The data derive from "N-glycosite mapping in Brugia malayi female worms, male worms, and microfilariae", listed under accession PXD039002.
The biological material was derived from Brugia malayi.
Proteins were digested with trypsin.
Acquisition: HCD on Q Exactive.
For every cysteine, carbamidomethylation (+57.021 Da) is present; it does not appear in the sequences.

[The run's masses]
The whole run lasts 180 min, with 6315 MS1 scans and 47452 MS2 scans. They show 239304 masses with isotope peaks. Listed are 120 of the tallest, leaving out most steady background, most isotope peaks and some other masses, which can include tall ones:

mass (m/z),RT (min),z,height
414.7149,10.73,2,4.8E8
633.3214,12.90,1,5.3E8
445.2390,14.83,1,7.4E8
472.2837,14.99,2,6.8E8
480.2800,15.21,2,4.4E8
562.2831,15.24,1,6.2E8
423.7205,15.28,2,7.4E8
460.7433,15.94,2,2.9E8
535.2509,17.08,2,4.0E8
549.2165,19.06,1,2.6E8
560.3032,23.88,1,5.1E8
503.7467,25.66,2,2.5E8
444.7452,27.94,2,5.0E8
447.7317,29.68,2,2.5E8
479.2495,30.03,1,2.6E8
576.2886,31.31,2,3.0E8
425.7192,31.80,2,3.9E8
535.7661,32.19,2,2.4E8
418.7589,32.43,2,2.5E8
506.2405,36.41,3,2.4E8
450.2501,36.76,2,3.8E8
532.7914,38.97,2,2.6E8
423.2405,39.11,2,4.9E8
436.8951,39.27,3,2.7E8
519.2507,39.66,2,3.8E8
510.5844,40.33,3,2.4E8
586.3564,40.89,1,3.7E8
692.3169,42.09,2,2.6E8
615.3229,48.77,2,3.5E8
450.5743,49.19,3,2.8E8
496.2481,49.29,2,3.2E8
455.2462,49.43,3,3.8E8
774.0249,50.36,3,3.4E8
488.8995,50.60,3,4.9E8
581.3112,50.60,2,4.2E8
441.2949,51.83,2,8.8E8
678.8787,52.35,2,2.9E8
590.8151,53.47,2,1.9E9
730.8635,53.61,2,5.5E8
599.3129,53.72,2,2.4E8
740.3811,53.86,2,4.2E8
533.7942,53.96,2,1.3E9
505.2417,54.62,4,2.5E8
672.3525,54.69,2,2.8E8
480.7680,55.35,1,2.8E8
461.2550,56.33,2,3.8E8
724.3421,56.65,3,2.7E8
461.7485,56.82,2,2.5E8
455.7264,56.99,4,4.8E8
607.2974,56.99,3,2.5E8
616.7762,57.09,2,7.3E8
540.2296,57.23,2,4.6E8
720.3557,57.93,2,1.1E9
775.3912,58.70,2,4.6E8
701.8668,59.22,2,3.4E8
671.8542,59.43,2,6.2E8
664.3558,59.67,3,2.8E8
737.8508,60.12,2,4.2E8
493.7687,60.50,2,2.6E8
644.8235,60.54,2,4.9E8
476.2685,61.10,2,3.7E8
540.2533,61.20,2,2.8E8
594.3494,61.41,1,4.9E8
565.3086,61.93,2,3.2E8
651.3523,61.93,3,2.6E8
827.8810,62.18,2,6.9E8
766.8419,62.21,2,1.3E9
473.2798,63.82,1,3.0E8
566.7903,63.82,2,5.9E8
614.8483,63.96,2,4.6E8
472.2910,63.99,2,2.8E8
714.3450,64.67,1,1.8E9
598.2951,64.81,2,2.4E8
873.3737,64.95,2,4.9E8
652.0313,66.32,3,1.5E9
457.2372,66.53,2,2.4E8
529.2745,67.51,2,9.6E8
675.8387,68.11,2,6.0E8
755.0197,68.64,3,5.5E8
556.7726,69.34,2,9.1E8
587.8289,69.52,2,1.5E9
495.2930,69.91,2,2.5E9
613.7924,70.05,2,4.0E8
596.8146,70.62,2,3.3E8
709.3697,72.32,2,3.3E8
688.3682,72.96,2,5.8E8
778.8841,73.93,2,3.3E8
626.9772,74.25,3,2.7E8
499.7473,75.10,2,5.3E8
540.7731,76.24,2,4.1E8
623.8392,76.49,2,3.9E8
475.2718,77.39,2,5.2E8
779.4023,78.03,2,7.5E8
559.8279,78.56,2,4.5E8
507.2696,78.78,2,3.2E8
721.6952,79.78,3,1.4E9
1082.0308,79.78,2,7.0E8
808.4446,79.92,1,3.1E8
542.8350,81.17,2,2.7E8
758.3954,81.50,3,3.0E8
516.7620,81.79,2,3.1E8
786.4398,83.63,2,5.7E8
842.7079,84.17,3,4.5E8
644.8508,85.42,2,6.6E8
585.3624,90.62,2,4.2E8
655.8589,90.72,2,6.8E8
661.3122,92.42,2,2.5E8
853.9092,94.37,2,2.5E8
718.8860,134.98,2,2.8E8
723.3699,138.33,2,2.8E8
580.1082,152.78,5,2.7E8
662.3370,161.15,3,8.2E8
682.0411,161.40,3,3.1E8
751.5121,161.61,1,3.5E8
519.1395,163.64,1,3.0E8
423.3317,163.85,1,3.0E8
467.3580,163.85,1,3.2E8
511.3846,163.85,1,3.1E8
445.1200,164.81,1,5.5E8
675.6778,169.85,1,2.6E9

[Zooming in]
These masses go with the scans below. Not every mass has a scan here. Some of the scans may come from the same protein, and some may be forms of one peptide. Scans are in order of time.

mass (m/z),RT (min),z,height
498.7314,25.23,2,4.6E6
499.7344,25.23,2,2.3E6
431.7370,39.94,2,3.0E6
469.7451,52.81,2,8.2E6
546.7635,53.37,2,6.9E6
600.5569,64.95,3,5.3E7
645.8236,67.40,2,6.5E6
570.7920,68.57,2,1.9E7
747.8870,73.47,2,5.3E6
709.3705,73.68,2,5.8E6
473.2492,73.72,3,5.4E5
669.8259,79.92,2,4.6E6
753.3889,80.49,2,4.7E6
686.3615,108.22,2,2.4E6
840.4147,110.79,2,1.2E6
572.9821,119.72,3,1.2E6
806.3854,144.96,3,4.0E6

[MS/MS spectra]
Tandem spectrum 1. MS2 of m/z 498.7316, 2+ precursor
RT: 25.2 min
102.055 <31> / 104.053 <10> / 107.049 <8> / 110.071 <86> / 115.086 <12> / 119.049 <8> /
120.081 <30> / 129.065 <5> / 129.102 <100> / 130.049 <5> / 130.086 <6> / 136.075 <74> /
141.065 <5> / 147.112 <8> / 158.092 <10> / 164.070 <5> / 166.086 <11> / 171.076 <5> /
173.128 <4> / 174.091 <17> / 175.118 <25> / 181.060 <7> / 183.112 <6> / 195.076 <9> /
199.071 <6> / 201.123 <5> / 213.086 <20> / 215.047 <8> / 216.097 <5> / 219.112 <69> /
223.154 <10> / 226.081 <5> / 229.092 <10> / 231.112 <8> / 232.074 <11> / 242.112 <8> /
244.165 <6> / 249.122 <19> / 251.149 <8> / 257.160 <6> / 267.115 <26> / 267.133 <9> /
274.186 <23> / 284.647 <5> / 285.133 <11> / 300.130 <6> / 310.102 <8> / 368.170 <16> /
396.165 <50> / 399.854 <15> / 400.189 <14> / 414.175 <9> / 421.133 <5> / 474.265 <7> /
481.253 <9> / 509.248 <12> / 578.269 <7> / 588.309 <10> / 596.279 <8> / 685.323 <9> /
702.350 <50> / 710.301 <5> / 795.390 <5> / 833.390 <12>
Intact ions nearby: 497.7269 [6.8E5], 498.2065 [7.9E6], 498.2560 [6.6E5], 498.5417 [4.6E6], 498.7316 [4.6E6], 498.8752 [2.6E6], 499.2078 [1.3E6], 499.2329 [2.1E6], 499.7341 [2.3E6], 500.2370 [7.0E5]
Candidate: YMNNAEVR
Confidence: 0.99
Not ruled out: none
Protein: Carboxypeptidase (bma-ctsa-1.1, A0A0J9XPA0)
Interpreted peaks:
136.075	immonium Y
702.350	y6
102.055	immonium E
267.115	a2
175.118	y1
274.186	y2
833.390	y7
588.309	y5
104.053	immonium M
158.092	y1-NH3
685.323	y6-NH3
474.265	y4
300.130	int NNA
257.160	y2-NH3

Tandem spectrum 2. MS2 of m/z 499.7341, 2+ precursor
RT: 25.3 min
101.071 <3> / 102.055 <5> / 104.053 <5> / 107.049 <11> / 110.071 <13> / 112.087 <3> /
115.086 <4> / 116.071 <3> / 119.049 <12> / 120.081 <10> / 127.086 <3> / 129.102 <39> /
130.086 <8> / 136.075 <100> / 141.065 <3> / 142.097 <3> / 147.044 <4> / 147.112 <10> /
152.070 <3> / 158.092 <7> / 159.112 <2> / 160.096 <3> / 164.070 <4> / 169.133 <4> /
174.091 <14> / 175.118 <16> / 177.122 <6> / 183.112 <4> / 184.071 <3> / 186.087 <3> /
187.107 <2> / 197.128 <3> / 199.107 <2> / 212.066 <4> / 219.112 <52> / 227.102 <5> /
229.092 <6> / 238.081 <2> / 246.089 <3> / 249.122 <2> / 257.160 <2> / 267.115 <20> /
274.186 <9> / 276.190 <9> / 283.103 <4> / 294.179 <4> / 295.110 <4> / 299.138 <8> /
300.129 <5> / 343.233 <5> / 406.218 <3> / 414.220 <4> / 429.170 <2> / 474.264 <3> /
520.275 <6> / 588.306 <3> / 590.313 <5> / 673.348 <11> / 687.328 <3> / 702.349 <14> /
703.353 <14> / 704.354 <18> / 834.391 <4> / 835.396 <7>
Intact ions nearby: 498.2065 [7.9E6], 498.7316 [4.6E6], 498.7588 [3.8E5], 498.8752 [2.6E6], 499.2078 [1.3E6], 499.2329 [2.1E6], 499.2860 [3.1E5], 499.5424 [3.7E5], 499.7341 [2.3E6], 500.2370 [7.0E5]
Candidate: YMNNAEVR via the M+2 peak
Confidence: 0.80
Not ruled out: something unlisted, 0.20
Protein: Carboxypeptidase (bma-ctsa-1.1, A0A0J9XPA0), if the peptide is right
Interpreted peaks:
136.075	immonium Y
267.115	a2
704.354	y6 iso2
175.118	y1
703.353	y6 iso1
702.349	y6
274.186	y2
158.092	y1-NH3
104.053	immonium M
102.055	immonium E
300.129	int NNA
295.110	b2
112.087	immonium R-NH3
588.306	y5
474.264	y4
429.170	int NNAE
257.160	y2-NH3

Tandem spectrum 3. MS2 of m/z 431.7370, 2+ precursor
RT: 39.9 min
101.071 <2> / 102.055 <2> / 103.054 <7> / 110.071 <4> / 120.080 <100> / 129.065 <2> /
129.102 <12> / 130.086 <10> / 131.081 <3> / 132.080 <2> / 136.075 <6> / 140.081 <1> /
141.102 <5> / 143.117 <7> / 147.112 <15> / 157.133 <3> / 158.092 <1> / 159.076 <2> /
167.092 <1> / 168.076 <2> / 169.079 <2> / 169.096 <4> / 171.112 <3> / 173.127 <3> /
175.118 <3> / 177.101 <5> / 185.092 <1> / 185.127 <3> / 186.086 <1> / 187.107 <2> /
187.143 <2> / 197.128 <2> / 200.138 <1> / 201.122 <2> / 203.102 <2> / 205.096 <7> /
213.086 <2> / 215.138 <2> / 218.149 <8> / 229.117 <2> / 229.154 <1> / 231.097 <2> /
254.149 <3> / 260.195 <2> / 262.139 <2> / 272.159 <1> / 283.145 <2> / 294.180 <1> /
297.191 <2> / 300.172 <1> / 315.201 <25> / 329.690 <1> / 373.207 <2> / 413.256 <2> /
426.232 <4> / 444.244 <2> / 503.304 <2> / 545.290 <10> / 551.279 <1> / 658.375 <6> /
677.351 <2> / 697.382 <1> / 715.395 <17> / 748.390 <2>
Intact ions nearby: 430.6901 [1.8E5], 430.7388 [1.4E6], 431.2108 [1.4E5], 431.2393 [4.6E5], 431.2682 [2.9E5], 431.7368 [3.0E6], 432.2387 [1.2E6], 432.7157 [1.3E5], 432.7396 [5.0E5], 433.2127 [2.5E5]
Candidate: FGLTEPAK
Confidence: 0.99
Not ruled out: none
Protein: Carboxypeptidase (bma-ctsa-1.1, A0A0J9XPA0)
Interpreted peaks:
120.080	immonium F
315.201	y3
715.395	y7
147.112	y1
129.102	y1-H2O
545.290	y5
130.086	y1-NH3
218.149	y2
205.096	b2
143.117	int GL-CO
658.375	y6
177.101	a2
141.102	int PA-CO
169.096	int PA
426.232	y4-H2O
254.149	int GLT-H2O
171.112	int GL
231.097	int TE
201.122	y2-NH3
197.128	int LT-H2O
187.143	int LT-CO
102.055	immonium E
215.138	int LT
213.086	int TE-H2O
297.191	y3-H2O
203.102	int TE-CO
444.244	y4
697.382	y7-H2O
200.138	y2-H2O
300.172	b3-H2O
272.159	int GLT
329.690	y6^2

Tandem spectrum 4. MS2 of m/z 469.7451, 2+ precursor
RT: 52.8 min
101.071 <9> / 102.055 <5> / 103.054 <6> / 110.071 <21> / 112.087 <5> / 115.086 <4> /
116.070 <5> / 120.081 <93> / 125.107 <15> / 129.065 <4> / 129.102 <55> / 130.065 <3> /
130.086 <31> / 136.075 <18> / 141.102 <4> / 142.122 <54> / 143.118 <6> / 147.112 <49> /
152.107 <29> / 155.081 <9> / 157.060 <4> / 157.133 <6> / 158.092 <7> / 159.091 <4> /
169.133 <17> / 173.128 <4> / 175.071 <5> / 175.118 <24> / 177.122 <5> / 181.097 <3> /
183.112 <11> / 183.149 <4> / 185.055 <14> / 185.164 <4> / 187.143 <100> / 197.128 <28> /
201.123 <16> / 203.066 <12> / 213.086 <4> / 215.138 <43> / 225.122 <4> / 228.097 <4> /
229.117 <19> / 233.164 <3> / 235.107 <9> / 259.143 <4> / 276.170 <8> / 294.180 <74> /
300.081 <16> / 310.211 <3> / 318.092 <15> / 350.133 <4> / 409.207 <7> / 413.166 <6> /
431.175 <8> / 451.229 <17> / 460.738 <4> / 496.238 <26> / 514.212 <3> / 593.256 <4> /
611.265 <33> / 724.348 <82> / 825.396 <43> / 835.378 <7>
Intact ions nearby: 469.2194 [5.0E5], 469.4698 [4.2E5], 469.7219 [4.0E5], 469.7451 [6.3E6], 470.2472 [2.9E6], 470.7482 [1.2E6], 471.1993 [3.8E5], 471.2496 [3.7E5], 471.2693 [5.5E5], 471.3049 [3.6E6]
Candidate: LTLDSDFK
Confidence: 0.99
Not ruled out: none
Protein: Acyl carrier protein (Bm14732, A0A0K0J1K2)
Interpreted peaks:
187.143	a2
120.081	immonium F
724.348	y6
294.180	y2
129.102	y1-H2O
147.112	y1
215.138	b2
825.396	y7
611.265	y5
130.086	y1-NH3
197.128	b2-H2O
496.238	y4
229.117	int LD
300.081	int DSD-H2O
201.123	int LD-CO
318.092	int DSD
185.055	int DS-H2O
203.066	int DS
276.170	y2-H2O
431.175	int LDSD
409.207	y3
175.071	int DS-CO
460.738	prec-H2O^2
350.133	int SDF
593.256	y5-H2O
310.211	b3-H2O

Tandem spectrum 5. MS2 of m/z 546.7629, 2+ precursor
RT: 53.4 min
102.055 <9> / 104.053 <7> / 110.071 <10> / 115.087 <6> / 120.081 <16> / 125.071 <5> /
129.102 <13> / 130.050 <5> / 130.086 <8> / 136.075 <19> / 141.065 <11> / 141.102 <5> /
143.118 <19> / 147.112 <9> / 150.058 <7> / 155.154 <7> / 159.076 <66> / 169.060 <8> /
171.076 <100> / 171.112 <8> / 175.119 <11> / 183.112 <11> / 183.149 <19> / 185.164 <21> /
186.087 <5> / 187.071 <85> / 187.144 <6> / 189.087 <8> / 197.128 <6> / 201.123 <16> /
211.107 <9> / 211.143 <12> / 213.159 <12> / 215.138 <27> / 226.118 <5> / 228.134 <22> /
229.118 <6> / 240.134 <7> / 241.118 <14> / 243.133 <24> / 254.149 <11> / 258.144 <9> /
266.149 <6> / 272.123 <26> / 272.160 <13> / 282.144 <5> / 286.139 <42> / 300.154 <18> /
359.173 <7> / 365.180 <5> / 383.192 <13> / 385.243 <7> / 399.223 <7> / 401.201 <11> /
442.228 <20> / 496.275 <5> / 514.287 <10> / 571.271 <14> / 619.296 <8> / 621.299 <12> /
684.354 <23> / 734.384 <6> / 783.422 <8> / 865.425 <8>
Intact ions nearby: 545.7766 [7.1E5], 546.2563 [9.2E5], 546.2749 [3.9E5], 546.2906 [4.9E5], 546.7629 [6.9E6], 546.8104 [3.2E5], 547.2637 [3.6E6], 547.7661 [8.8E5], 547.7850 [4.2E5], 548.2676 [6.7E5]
Candidate: no confident match

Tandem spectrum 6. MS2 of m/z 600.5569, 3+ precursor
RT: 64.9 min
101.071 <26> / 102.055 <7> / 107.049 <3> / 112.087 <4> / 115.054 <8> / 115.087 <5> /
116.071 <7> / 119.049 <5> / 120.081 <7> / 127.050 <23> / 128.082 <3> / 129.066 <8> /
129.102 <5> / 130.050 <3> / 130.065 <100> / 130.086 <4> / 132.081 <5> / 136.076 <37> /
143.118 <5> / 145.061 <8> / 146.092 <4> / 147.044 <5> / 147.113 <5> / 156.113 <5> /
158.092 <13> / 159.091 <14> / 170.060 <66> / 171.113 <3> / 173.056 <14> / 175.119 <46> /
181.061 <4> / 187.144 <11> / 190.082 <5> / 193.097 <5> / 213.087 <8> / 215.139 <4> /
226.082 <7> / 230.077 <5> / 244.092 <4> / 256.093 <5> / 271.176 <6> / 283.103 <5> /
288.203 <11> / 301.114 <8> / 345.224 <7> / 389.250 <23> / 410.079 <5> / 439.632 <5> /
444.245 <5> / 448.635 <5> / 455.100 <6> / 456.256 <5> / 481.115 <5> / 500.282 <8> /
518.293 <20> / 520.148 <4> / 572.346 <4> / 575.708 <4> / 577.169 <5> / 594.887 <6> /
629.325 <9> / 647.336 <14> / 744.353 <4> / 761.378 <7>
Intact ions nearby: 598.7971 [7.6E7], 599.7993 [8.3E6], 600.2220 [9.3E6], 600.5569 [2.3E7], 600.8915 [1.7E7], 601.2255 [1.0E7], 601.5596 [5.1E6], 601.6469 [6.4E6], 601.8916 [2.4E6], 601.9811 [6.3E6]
Candidate: unidentified

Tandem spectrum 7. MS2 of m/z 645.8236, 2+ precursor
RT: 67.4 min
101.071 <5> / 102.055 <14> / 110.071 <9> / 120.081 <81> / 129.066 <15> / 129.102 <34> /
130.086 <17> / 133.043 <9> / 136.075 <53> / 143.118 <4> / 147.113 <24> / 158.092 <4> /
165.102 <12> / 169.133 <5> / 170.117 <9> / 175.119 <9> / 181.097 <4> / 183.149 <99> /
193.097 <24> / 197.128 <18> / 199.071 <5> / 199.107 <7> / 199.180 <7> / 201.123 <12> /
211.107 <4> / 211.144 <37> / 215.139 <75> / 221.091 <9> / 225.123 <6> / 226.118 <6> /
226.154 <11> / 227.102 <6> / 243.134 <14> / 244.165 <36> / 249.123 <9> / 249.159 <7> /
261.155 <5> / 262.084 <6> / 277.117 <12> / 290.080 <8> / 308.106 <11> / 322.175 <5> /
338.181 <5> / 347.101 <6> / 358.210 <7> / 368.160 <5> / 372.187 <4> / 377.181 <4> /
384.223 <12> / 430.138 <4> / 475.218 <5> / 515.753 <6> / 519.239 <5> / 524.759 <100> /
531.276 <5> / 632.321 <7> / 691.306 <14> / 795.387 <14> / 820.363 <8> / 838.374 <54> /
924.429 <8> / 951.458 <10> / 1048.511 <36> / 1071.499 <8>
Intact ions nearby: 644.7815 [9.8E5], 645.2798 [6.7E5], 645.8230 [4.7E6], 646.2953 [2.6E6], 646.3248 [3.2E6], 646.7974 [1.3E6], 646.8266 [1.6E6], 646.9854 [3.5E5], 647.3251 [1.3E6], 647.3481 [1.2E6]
Candidate: EIPIFCEGTPK
Confidence: 0.99
Not ruled out: none
Protein: Bm3463 (Bm3463, A0A0H5SAY0)
Interpreted peaks:
524.759	y9^2
183.149	int IP-CO
120.081	immonium F
215.139	a2
838.374	y7
211.144	int IP
244.165	y2
1048.511	y9
129.102	y1-H2O
147.113	y1
130.086	y1-NH3
102.055	a1
691.306	y6
243.134	b2
384.223	y4-H2O
226.154	y2-H2O
308.106	int FC
951.458	y8
133.043	immonium C(cam)
820.363	y7-H2O
290.080	int CE
358.210	int PIF
199.107	int TP
347.101	int CEG
515.753	y9-H2O^2
262.084	int CE-CO
225.123	b2-H2O
322.175	b3-H2O
531.276	y5
181.097	int TP-H2O
Likely co-fragmented peptide: GYFEYIEENK (2+, m/z 646.30): b2 221.091, y2 261.155, b3 368.160, y4 519.239, y5 632.321, y6 795.387, y7 924.429, y8 1071.499

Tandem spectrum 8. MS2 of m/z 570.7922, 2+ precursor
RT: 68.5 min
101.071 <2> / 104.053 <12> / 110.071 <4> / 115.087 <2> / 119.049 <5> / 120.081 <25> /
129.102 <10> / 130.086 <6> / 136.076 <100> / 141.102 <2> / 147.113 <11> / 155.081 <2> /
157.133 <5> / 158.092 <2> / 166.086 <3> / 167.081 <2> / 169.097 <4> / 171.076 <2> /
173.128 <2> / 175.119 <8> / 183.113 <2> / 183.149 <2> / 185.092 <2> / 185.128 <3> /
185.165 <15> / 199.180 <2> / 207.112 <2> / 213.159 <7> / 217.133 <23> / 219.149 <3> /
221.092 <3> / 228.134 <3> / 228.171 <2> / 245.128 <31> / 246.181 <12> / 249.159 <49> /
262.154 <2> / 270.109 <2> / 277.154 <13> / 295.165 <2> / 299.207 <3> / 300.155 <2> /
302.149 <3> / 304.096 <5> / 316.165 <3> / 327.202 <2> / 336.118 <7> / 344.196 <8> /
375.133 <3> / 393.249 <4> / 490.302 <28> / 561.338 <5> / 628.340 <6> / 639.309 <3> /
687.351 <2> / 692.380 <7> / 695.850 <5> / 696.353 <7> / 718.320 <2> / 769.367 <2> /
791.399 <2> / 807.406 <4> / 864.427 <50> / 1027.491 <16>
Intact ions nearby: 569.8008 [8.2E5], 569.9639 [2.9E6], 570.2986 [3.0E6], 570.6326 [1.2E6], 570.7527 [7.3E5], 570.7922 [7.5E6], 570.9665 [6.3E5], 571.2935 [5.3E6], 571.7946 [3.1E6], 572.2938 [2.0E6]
Candidate: IYGDMAPFVK
Confidence: 0.99
Not ruled out: none
Protein: Carboxypeptidase (bma-ctsa-1.1, A0A0J9XPA0)
Interpreted peaks:
136.076	immonium Y
864.427	y8
249.159	a2
245.128	int PF
490.302	y4
120.081	immonium F
217.133	int PF-CO
1027.491	y9
277.154	b2
104.053	immonium M
246.181	y2
147.113	y1
129.102	y1-H2O
344.196	int PFV
692.380	y6
336.118	int YGD
130.086	y1-NH3
561.338	y5
304.096	int GDM
807.406	y7
169.097	int AP
393.249	y3
316.165	b3-H2O
375.133	int GDMA
221.092	int YG
141.102	int AP-CO
228.171	y2-H2O

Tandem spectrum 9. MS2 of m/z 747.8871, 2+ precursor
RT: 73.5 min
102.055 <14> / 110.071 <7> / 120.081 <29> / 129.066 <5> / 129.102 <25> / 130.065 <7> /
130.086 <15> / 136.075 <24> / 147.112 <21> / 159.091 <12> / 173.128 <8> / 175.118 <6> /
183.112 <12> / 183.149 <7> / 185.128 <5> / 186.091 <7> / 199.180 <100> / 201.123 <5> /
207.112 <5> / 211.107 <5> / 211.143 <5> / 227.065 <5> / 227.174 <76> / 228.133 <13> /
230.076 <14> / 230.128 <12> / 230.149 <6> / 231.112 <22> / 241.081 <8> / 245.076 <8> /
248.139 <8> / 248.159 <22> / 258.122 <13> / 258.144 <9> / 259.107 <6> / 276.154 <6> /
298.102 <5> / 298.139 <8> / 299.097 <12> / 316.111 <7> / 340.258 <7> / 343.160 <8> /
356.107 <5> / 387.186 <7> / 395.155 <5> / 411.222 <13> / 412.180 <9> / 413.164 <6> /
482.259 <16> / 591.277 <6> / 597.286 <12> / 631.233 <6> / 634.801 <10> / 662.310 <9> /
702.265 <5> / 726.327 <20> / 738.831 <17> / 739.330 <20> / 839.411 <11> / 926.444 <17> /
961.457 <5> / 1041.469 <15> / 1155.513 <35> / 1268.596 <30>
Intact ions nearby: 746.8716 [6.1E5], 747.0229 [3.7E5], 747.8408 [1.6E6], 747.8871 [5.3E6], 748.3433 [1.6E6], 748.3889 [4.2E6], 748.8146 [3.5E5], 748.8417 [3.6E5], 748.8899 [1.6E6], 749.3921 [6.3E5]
Candidate: ILLNDSIEDAYTK
Confidence: 0.99
Not ruled out: none
Protein: Activator 1 subunit 5 (Bm4081, A0A1I9G4I2)
Interpreted peaks:
199.180	a2
227.174	b2
1155.513	y10
1268.596	y11
129.102	y1-H2O
136.075	immonium Y
248.159	y2
147.112	y1
726.327	y6
926.444	y8
482.259	y4
130.086	y1-NH3
1041.469	y9
102.055	immonium E
230.076	int ND
228.133	int LN
411.222	y3
597.286	y5
183.112	int SI-H2O
839.411	y7
634.801	y11^2
173.128	int SI-CO
343.160	int LND
245.076	int ED
316.111	int EDA
340.258	b3
230.149	y2-H2O
201.123	int SI
227.065	int ED-H2O
298.102	int EDA-H2O

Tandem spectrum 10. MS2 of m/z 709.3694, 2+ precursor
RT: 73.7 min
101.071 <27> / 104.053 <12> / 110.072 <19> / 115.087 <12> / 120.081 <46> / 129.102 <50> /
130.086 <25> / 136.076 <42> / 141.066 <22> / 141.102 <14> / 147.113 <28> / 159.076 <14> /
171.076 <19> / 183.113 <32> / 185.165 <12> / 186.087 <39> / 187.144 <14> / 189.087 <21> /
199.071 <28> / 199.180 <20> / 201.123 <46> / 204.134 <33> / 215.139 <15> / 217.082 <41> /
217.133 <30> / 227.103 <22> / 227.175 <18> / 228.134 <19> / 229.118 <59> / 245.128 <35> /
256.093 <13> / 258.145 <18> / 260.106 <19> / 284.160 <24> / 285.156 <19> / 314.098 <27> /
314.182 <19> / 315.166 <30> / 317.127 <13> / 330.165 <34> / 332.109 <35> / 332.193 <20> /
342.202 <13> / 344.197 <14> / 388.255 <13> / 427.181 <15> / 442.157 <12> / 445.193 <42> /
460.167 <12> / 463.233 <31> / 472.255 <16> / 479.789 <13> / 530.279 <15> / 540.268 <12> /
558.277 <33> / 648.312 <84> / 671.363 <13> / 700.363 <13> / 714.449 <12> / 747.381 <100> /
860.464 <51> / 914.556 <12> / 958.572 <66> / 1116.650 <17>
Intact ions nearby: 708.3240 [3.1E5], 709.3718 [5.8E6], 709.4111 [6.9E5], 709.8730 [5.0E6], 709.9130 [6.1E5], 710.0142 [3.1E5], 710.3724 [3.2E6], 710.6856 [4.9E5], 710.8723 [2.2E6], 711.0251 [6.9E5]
Candidate: LDTDLIVGQMQGK
Confidence: 0.99
Not ruled out: none
Protein: Protein phosphatase methylesterase 1 (Bm1819, A0A0J9XSV4)
Interpreted peaks:
747.381	y7
648.312	y6
229.118	b2
860.464	y8
129.102	y1-H2O
201.123	a2
445.193	b4
217.082	int DT
186.087	int GQ
332.109	int DTD
330.165	b3
204.134	y2
558.277	b5
463.233	y4
315.166	y3-NH3
147.113	y1
199.071	int DT-H2O
101.071	immonium Q
314.098	int DTD-H2O
130.086	y1-NH3
189.087	int DT-CO
199.180	int LI-CO
332.193	y3
285.156	int VGQ
314.182	y3-H2O
260.106	int QM
227.175	int LI
530.279	a5
427.181	b4-H2O
700.363	prec-H2O^2
317.127	int GQM
671.363	b6
342.202	int DLI
540.268	b5-H2O
104.053	immonium M
Likely co-fragmented peptide: ADDGTPFVQVLQK (2+, m/z 709.37): y3 388.255, b5 460.167, y6 714.449, y8 958.572

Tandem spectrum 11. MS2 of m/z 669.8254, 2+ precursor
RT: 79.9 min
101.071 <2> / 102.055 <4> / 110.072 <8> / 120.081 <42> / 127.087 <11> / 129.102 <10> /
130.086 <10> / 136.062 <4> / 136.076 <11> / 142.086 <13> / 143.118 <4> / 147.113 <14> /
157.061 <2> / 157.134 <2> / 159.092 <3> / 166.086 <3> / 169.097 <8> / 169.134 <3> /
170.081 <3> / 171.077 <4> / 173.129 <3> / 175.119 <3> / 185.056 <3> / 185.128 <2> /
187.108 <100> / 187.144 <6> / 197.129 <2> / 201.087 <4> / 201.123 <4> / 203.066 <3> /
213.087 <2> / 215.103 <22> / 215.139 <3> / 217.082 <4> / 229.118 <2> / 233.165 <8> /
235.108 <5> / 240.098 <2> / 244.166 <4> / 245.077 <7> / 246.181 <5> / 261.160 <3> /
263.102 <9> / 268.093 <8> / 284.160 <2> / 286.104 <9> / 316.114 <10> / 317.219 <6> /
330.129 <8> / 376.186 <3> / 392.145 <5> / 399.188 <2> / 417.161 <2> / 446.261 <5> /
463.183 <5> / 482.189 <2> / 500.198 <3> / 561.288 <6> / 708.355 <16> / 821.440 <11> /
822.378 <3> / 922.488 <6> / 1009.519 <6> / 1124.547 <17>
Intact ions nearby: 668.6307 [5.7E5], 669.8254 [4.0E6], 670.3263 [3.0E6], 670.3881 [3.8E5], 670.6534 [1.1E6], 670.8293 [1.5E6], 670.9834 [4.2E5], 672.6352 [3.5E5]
Candidate: DVDSTLFDEAVK
Confidence: 0.99
Not ruled out: none
Protein: RGS domain-containing protein (Bma-rgs-3, A0A4E9FDG3)
Interpreted peaks:
187.108	a2
120.081	immonium F
215.103	b2
1124.547	y10
708.355	y6
147.113	y1
821.440	y7
130.086	y1-NH3
129.102	y1-H2O
316.114	int DEA
263.102	int FD
330.129	b3
233.165	int LF-CO
245.077	int DE
1009.519	y9
317.219	y3
187.144	int TL-CO
922.488	y8
561.288	y5
392.145	int FDE
246.181	y2
463.183	int FDEA
446.261	y4
235.108	int FD-CO
217.082	int DE-CO
102.055	immonium E
201.087	int EA
376.186	int LFD
185.056	int DS-H2O
203.066	int DS
500.198	b5-H2O
261.160	int LF
215.139	int TL
197.129	int TL-H2O
417.161	b4

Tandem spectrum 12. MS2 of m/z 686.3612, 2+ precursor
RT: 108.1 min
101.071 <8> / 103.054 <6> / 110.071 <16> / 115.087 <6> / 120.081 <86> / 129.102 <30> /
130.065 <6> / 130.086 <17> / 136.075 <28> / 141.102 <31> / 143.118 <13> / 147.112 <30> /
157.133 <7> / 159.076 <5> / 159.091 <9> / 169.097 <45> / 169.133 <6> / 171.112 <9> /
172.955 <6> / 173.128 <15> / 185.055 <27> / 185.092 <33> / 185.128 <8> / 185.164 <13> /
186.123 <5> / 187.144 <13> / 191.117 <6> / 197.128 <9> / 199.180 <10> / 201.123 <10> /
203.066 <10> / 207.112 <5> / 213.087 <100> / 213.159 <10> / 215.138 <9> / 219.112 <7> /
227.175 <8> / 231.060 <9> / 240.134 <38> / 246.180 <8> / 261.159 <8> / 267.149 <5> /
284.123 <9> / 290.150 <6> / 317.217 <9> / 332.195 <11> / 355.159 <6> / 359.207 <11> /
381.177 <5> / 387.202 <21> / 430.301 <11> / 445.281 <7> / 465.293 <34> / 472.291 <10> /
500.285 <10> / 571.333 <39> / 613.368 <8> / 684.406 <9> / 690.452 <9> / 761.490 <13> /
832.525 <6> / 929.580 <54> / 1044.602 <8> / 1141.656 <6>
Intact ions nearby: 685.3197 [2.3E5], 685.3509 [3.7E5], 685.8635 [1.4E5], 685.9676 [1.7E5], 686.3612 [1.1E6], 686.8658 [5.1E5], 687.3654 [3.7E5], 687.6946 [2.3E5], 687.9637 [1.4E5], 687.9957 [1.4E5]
Candidate: DDPDPAAFLLAVK
Confidence: 0.99
Not ruled out: none
Protein: RGS domain-containing protein (Bma-rgs-3, A0A4E9FDG3)
Interpreted peaks:
120.081	immonium F
929.580	y9
571.333	y11^2
240.134	int PAA
465.293	y9^2
129.102	y1-H2O
147.112	y1
387.202	int PAAF
130.086	y1-NH3
761.490	y7
430.301	y4
332.195	int AFL
500.285	int PAAFL
203.066	a2
231.060	b2
317.217	y3
690.452	y6
284.123	int DPA
1044.602	y10
613.368	int PAAFLL
246.180	y2
445.281	int AFLL
1141.656	y11
832.525	y8
290.150	int AAF
355.159	int DPAA
381.177	int PDPA

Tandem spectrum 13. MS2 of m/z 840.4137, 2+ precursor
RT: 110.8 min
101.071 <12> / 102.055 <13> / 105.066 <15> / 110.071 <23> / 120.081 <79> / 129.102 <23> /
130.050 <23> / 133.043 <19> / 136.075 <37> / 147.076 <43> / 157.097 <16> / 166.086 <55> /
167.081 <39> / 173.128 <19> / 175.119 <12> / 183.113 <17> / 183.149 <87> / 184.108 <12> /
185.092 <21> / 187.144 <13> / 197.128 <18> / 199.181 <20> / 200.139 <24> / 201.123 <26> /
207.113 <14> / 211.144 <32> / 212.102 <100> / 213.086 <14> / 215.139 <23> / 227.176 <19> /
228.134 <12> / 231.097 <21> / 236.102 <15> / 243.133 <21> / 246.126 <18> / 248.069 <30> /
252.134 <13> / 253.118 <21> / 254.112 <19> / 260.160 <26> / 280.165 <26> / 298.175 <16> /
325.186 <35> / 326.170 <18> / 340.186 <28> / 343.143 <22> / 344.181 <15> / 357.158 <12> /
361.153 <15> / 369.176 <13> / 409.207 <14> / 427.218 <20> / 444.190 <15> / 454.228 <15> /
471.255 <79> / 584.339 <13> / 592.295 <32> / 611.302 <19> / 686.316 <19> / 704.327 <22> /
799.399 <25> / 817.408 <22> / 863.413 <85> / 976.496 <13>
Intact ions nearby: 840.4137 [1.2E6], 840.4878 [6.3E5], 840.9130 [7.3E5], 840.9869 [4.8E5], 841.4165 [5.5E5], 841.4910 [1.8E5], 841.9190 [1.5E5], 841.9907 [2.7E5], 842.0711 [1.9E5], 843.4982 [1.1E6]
Candidate: ISCLTELPSSPIESF
Confidence: 0.99
Not ruled out: none
Protein: Bm3463 (Bm3463, A0A0H5SAY0)
Interpreted peaks:
863.413	y8
120.081	immonium F
166.086	y1
592.295	y5
340.186	int ELP
280.165	int LPS-H2O
201.123	b2
799.399	b7-H2O
343.143	b3-H2O
704.327	b6
817.408	b7
253.118	y2
427.218	int ELPS
133.043	immonium C(cam)
686.316	b6-H2O
611.302	int PSSPIE
173.128	a2
326.170	int LTE-H2O
183.113	b2-H2O
298.175	int LPS
344.181	int LTE
361.153	b3
369.176	int PSSP
976.496	y9
102.055	immonium E

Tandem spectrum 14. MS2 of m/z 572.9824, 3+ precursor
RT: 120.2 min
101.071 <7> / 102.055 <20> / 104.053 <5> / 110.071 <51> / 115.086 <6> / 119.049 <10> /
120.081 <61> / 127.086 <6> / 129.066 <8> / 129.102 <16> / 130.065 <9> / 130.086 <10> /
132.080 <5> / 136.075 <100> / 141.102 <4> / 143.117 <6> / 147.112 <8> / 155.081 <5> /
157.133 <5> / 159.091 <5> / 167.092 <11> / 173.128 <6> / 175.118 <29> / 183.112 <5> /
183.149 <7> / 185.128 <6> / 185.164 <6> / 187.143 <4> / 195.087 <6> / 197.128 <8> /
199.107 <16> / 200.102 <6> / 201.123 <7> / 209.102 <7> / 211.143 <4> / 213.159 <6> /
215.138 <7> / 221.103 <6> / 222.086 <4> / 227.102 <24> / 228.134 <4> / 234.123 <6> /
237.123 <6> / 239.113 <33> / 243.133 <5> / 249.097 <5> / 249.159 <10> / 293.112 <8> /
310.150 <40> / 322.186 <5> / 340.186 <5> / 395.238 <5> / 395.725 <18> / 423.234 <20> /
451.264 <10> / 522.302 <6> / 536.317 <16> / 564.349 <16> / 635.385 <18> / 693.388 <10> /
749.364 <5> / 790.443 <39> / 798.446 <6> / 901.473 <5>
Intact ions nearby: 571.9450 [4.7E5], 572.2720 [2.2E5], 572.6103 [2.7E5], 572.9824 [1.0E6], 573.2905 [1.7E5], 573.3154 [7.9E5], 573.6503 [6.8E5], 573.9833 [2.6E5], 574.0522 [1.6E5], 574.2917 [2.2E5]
Candidate: THAIIVYEPEIYLR
Confidence: 0.99
Not ruled out: none
Protein: BMA-MNP-1 (Bma-mnp-1, A0A0J9XVN9)
Interpreted peaks:
136.075	immonium Y
110.071	immonium H
310.150	b3
790.443	y6
239.113	b2
175.118	y1
227.102	int EP
423.234	b4
102.055	immonium E
395.725	y6^2
635.385	b6
536.317	b5
564.349	y4
199.107	int EP-CO
451.264	y3
693.388	y5
293.112	int YE
209.102	int HA
215.138	int EI-CO
185.128	int AI
798.446	b7
185.164	int IV-CO
213.159	int IV
221.103	b2-H2O
157.133	int AI-CO
322.186	int HAI
395.238	a4
340.186	int PEI
243.133	int EI
901.473	y7-H2O

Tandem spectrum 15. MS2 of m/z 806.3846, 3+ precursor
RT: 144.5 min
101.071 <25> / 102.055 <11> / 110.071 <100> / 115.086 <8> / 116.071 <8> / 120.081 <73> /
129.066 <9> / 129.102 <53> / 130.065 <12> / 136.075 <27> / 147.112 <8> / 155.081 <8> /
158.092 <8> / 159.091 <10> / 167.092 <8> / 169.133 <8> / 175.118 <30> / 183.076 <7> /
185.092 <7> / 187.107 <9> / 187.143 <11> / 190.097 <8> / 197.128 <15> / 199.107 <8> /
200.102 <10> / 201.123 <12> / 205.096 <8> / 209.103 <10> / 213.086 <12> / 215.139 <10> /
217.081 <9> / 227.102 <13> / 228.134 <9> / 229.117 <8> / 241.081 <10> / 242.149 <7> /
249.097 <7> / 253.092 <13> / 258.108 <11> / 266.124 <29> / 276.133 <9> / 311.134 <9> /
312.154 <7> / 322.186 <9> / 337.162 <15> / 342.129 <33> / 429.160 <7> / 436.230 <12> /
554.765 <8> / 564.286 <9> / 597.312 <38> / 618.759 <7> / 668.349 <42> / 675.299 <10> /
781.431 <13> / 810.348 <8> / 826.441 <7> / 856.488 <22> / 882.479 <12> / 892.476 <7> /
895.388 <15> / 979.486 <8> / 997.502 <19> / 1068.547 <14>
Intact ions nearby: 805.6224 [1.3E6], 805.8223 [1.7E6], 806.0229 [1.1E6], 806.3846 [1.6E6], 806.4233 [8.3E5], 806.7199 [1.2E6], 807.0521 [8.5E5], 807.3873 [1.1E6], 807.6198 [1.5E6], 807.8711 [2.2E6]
Candidate: AGHAVQEDSPEDLADTLAGFAFR
Confidence: 0.99
Not ruled out: none
Protein: Protein phosphatase methylesterase 1 (Bm1819, A0A0J9XSV4)
Interpreted peaks:
110.071	immonium H
120.081	immonium F
668.349	y6
597.312	y5
342.129	int PED
175.118	y1
266.124	b3
101.071	a2
997.502	y9
337.162	b4
895.388	b9
197.128	int TL-H2O
1068.547	y10
781.431	y7
227.102	int PE
201.123	int DL-CO
436.230	b5
882.479	y8
258.108	int QE
102.055	immonium E
187.143	int TL-CO
675.299	b13^2
215.139	int TL
209.103	int HA
217.081	int DT
276.133	int AGF
228.134	int VQ
129.066	b2
322.186	y2
564.286	b6
205.096	int GF
810.348	b16-NH3^2
199.107	int PE-CO
229.117	int DL
158.092	y1-NH3
618.759	b12^2
242.149	int LAG
185.092	int SP
429.160	int EDSP

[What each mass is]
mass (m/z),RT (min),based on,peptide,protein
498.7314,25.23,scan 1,YMNNAEVR,bma-ctsa-1.1
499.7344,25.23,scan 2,YMNNAEVR via the M+2 peak (uncertain),"bma-ctsa-1.1, if the peptide is right"
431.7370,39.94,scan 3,FGLTEPAK,bma-ctsa-1.1
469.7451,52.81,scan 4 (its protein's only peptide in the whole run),LTLDSDFK,Acyl carrier protein (A0A0K0J1K2) (rests on one peptide)
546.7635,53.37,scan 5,unknown,-
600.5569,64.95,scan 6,unknown,-
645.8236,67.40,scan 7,EIPIFCEGTPK,Bm3463 (A0A0H5SAY0)
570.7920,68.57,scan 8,IYGDMAPFVK,bma-ctsa-1.1
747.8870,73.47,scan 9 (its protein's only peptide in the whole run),ILLNDSIEDAYTK,Activator 1 subunit 5 (A0A1I9G4I2) (rests on one peptide)
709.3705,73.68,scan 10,LDTDLIVGQMQGK,Protein phosphatase methylesterase 1 (A0A0J9XSV4)
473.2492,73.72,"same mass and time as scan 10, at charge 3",LDTDLIVGQMQGK,Protein phosphatase methylesterase 1 (A0A0J9XSV4)
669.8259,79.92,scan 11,DVDSTLFDEAVK,Bma-rgs-3
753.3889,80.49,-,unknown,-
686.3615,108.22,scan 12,DDPDPAAFLLAVK,Bma-rgs-3
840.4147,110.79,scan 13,ISCLTELPSSPIESF,Bm3463 (A0A0H5SAY0)
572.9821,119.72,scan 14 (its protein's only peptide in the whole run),THAIIVYEPEIYLR,Bma-mnp-1 (rests on one peptide)
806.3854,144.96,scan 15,AGHAVQEDSPEDLADTLAGFAFR,Protein phosphatase methylesterase 1 (A0A0J9XSV4)

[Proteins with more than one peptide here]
- Scans 1, 3 and 8: 3 peptides of Carboxypeptidase (bma-ctsa-1.1, A0A0J9XPA0). These scans cover residues 296-303, 336-343 and 369-378 of its 468 residues. Scan 2 may belong here too.
- Scans 7 and 13: 2 peptides of Bm3463 (Bm3463, A0A0H5SAY0). These scans cover residues 97-107 and 193-207 of its 503 residues.
- Scans 10 and 15: 2 peptides of Protein phosphatase methylesterase 1 (Bm1819, A0A0J9XSV4). These scans cover residues 282-294 and 303-325 of its 334 residues.
- Scans 11 and 12: 2 peptides of RGS domain-containing protein (Bma-rgs-3, A0A4E9FDG3). These scans cover residues 205-217 and 340-351 of its 379 residues.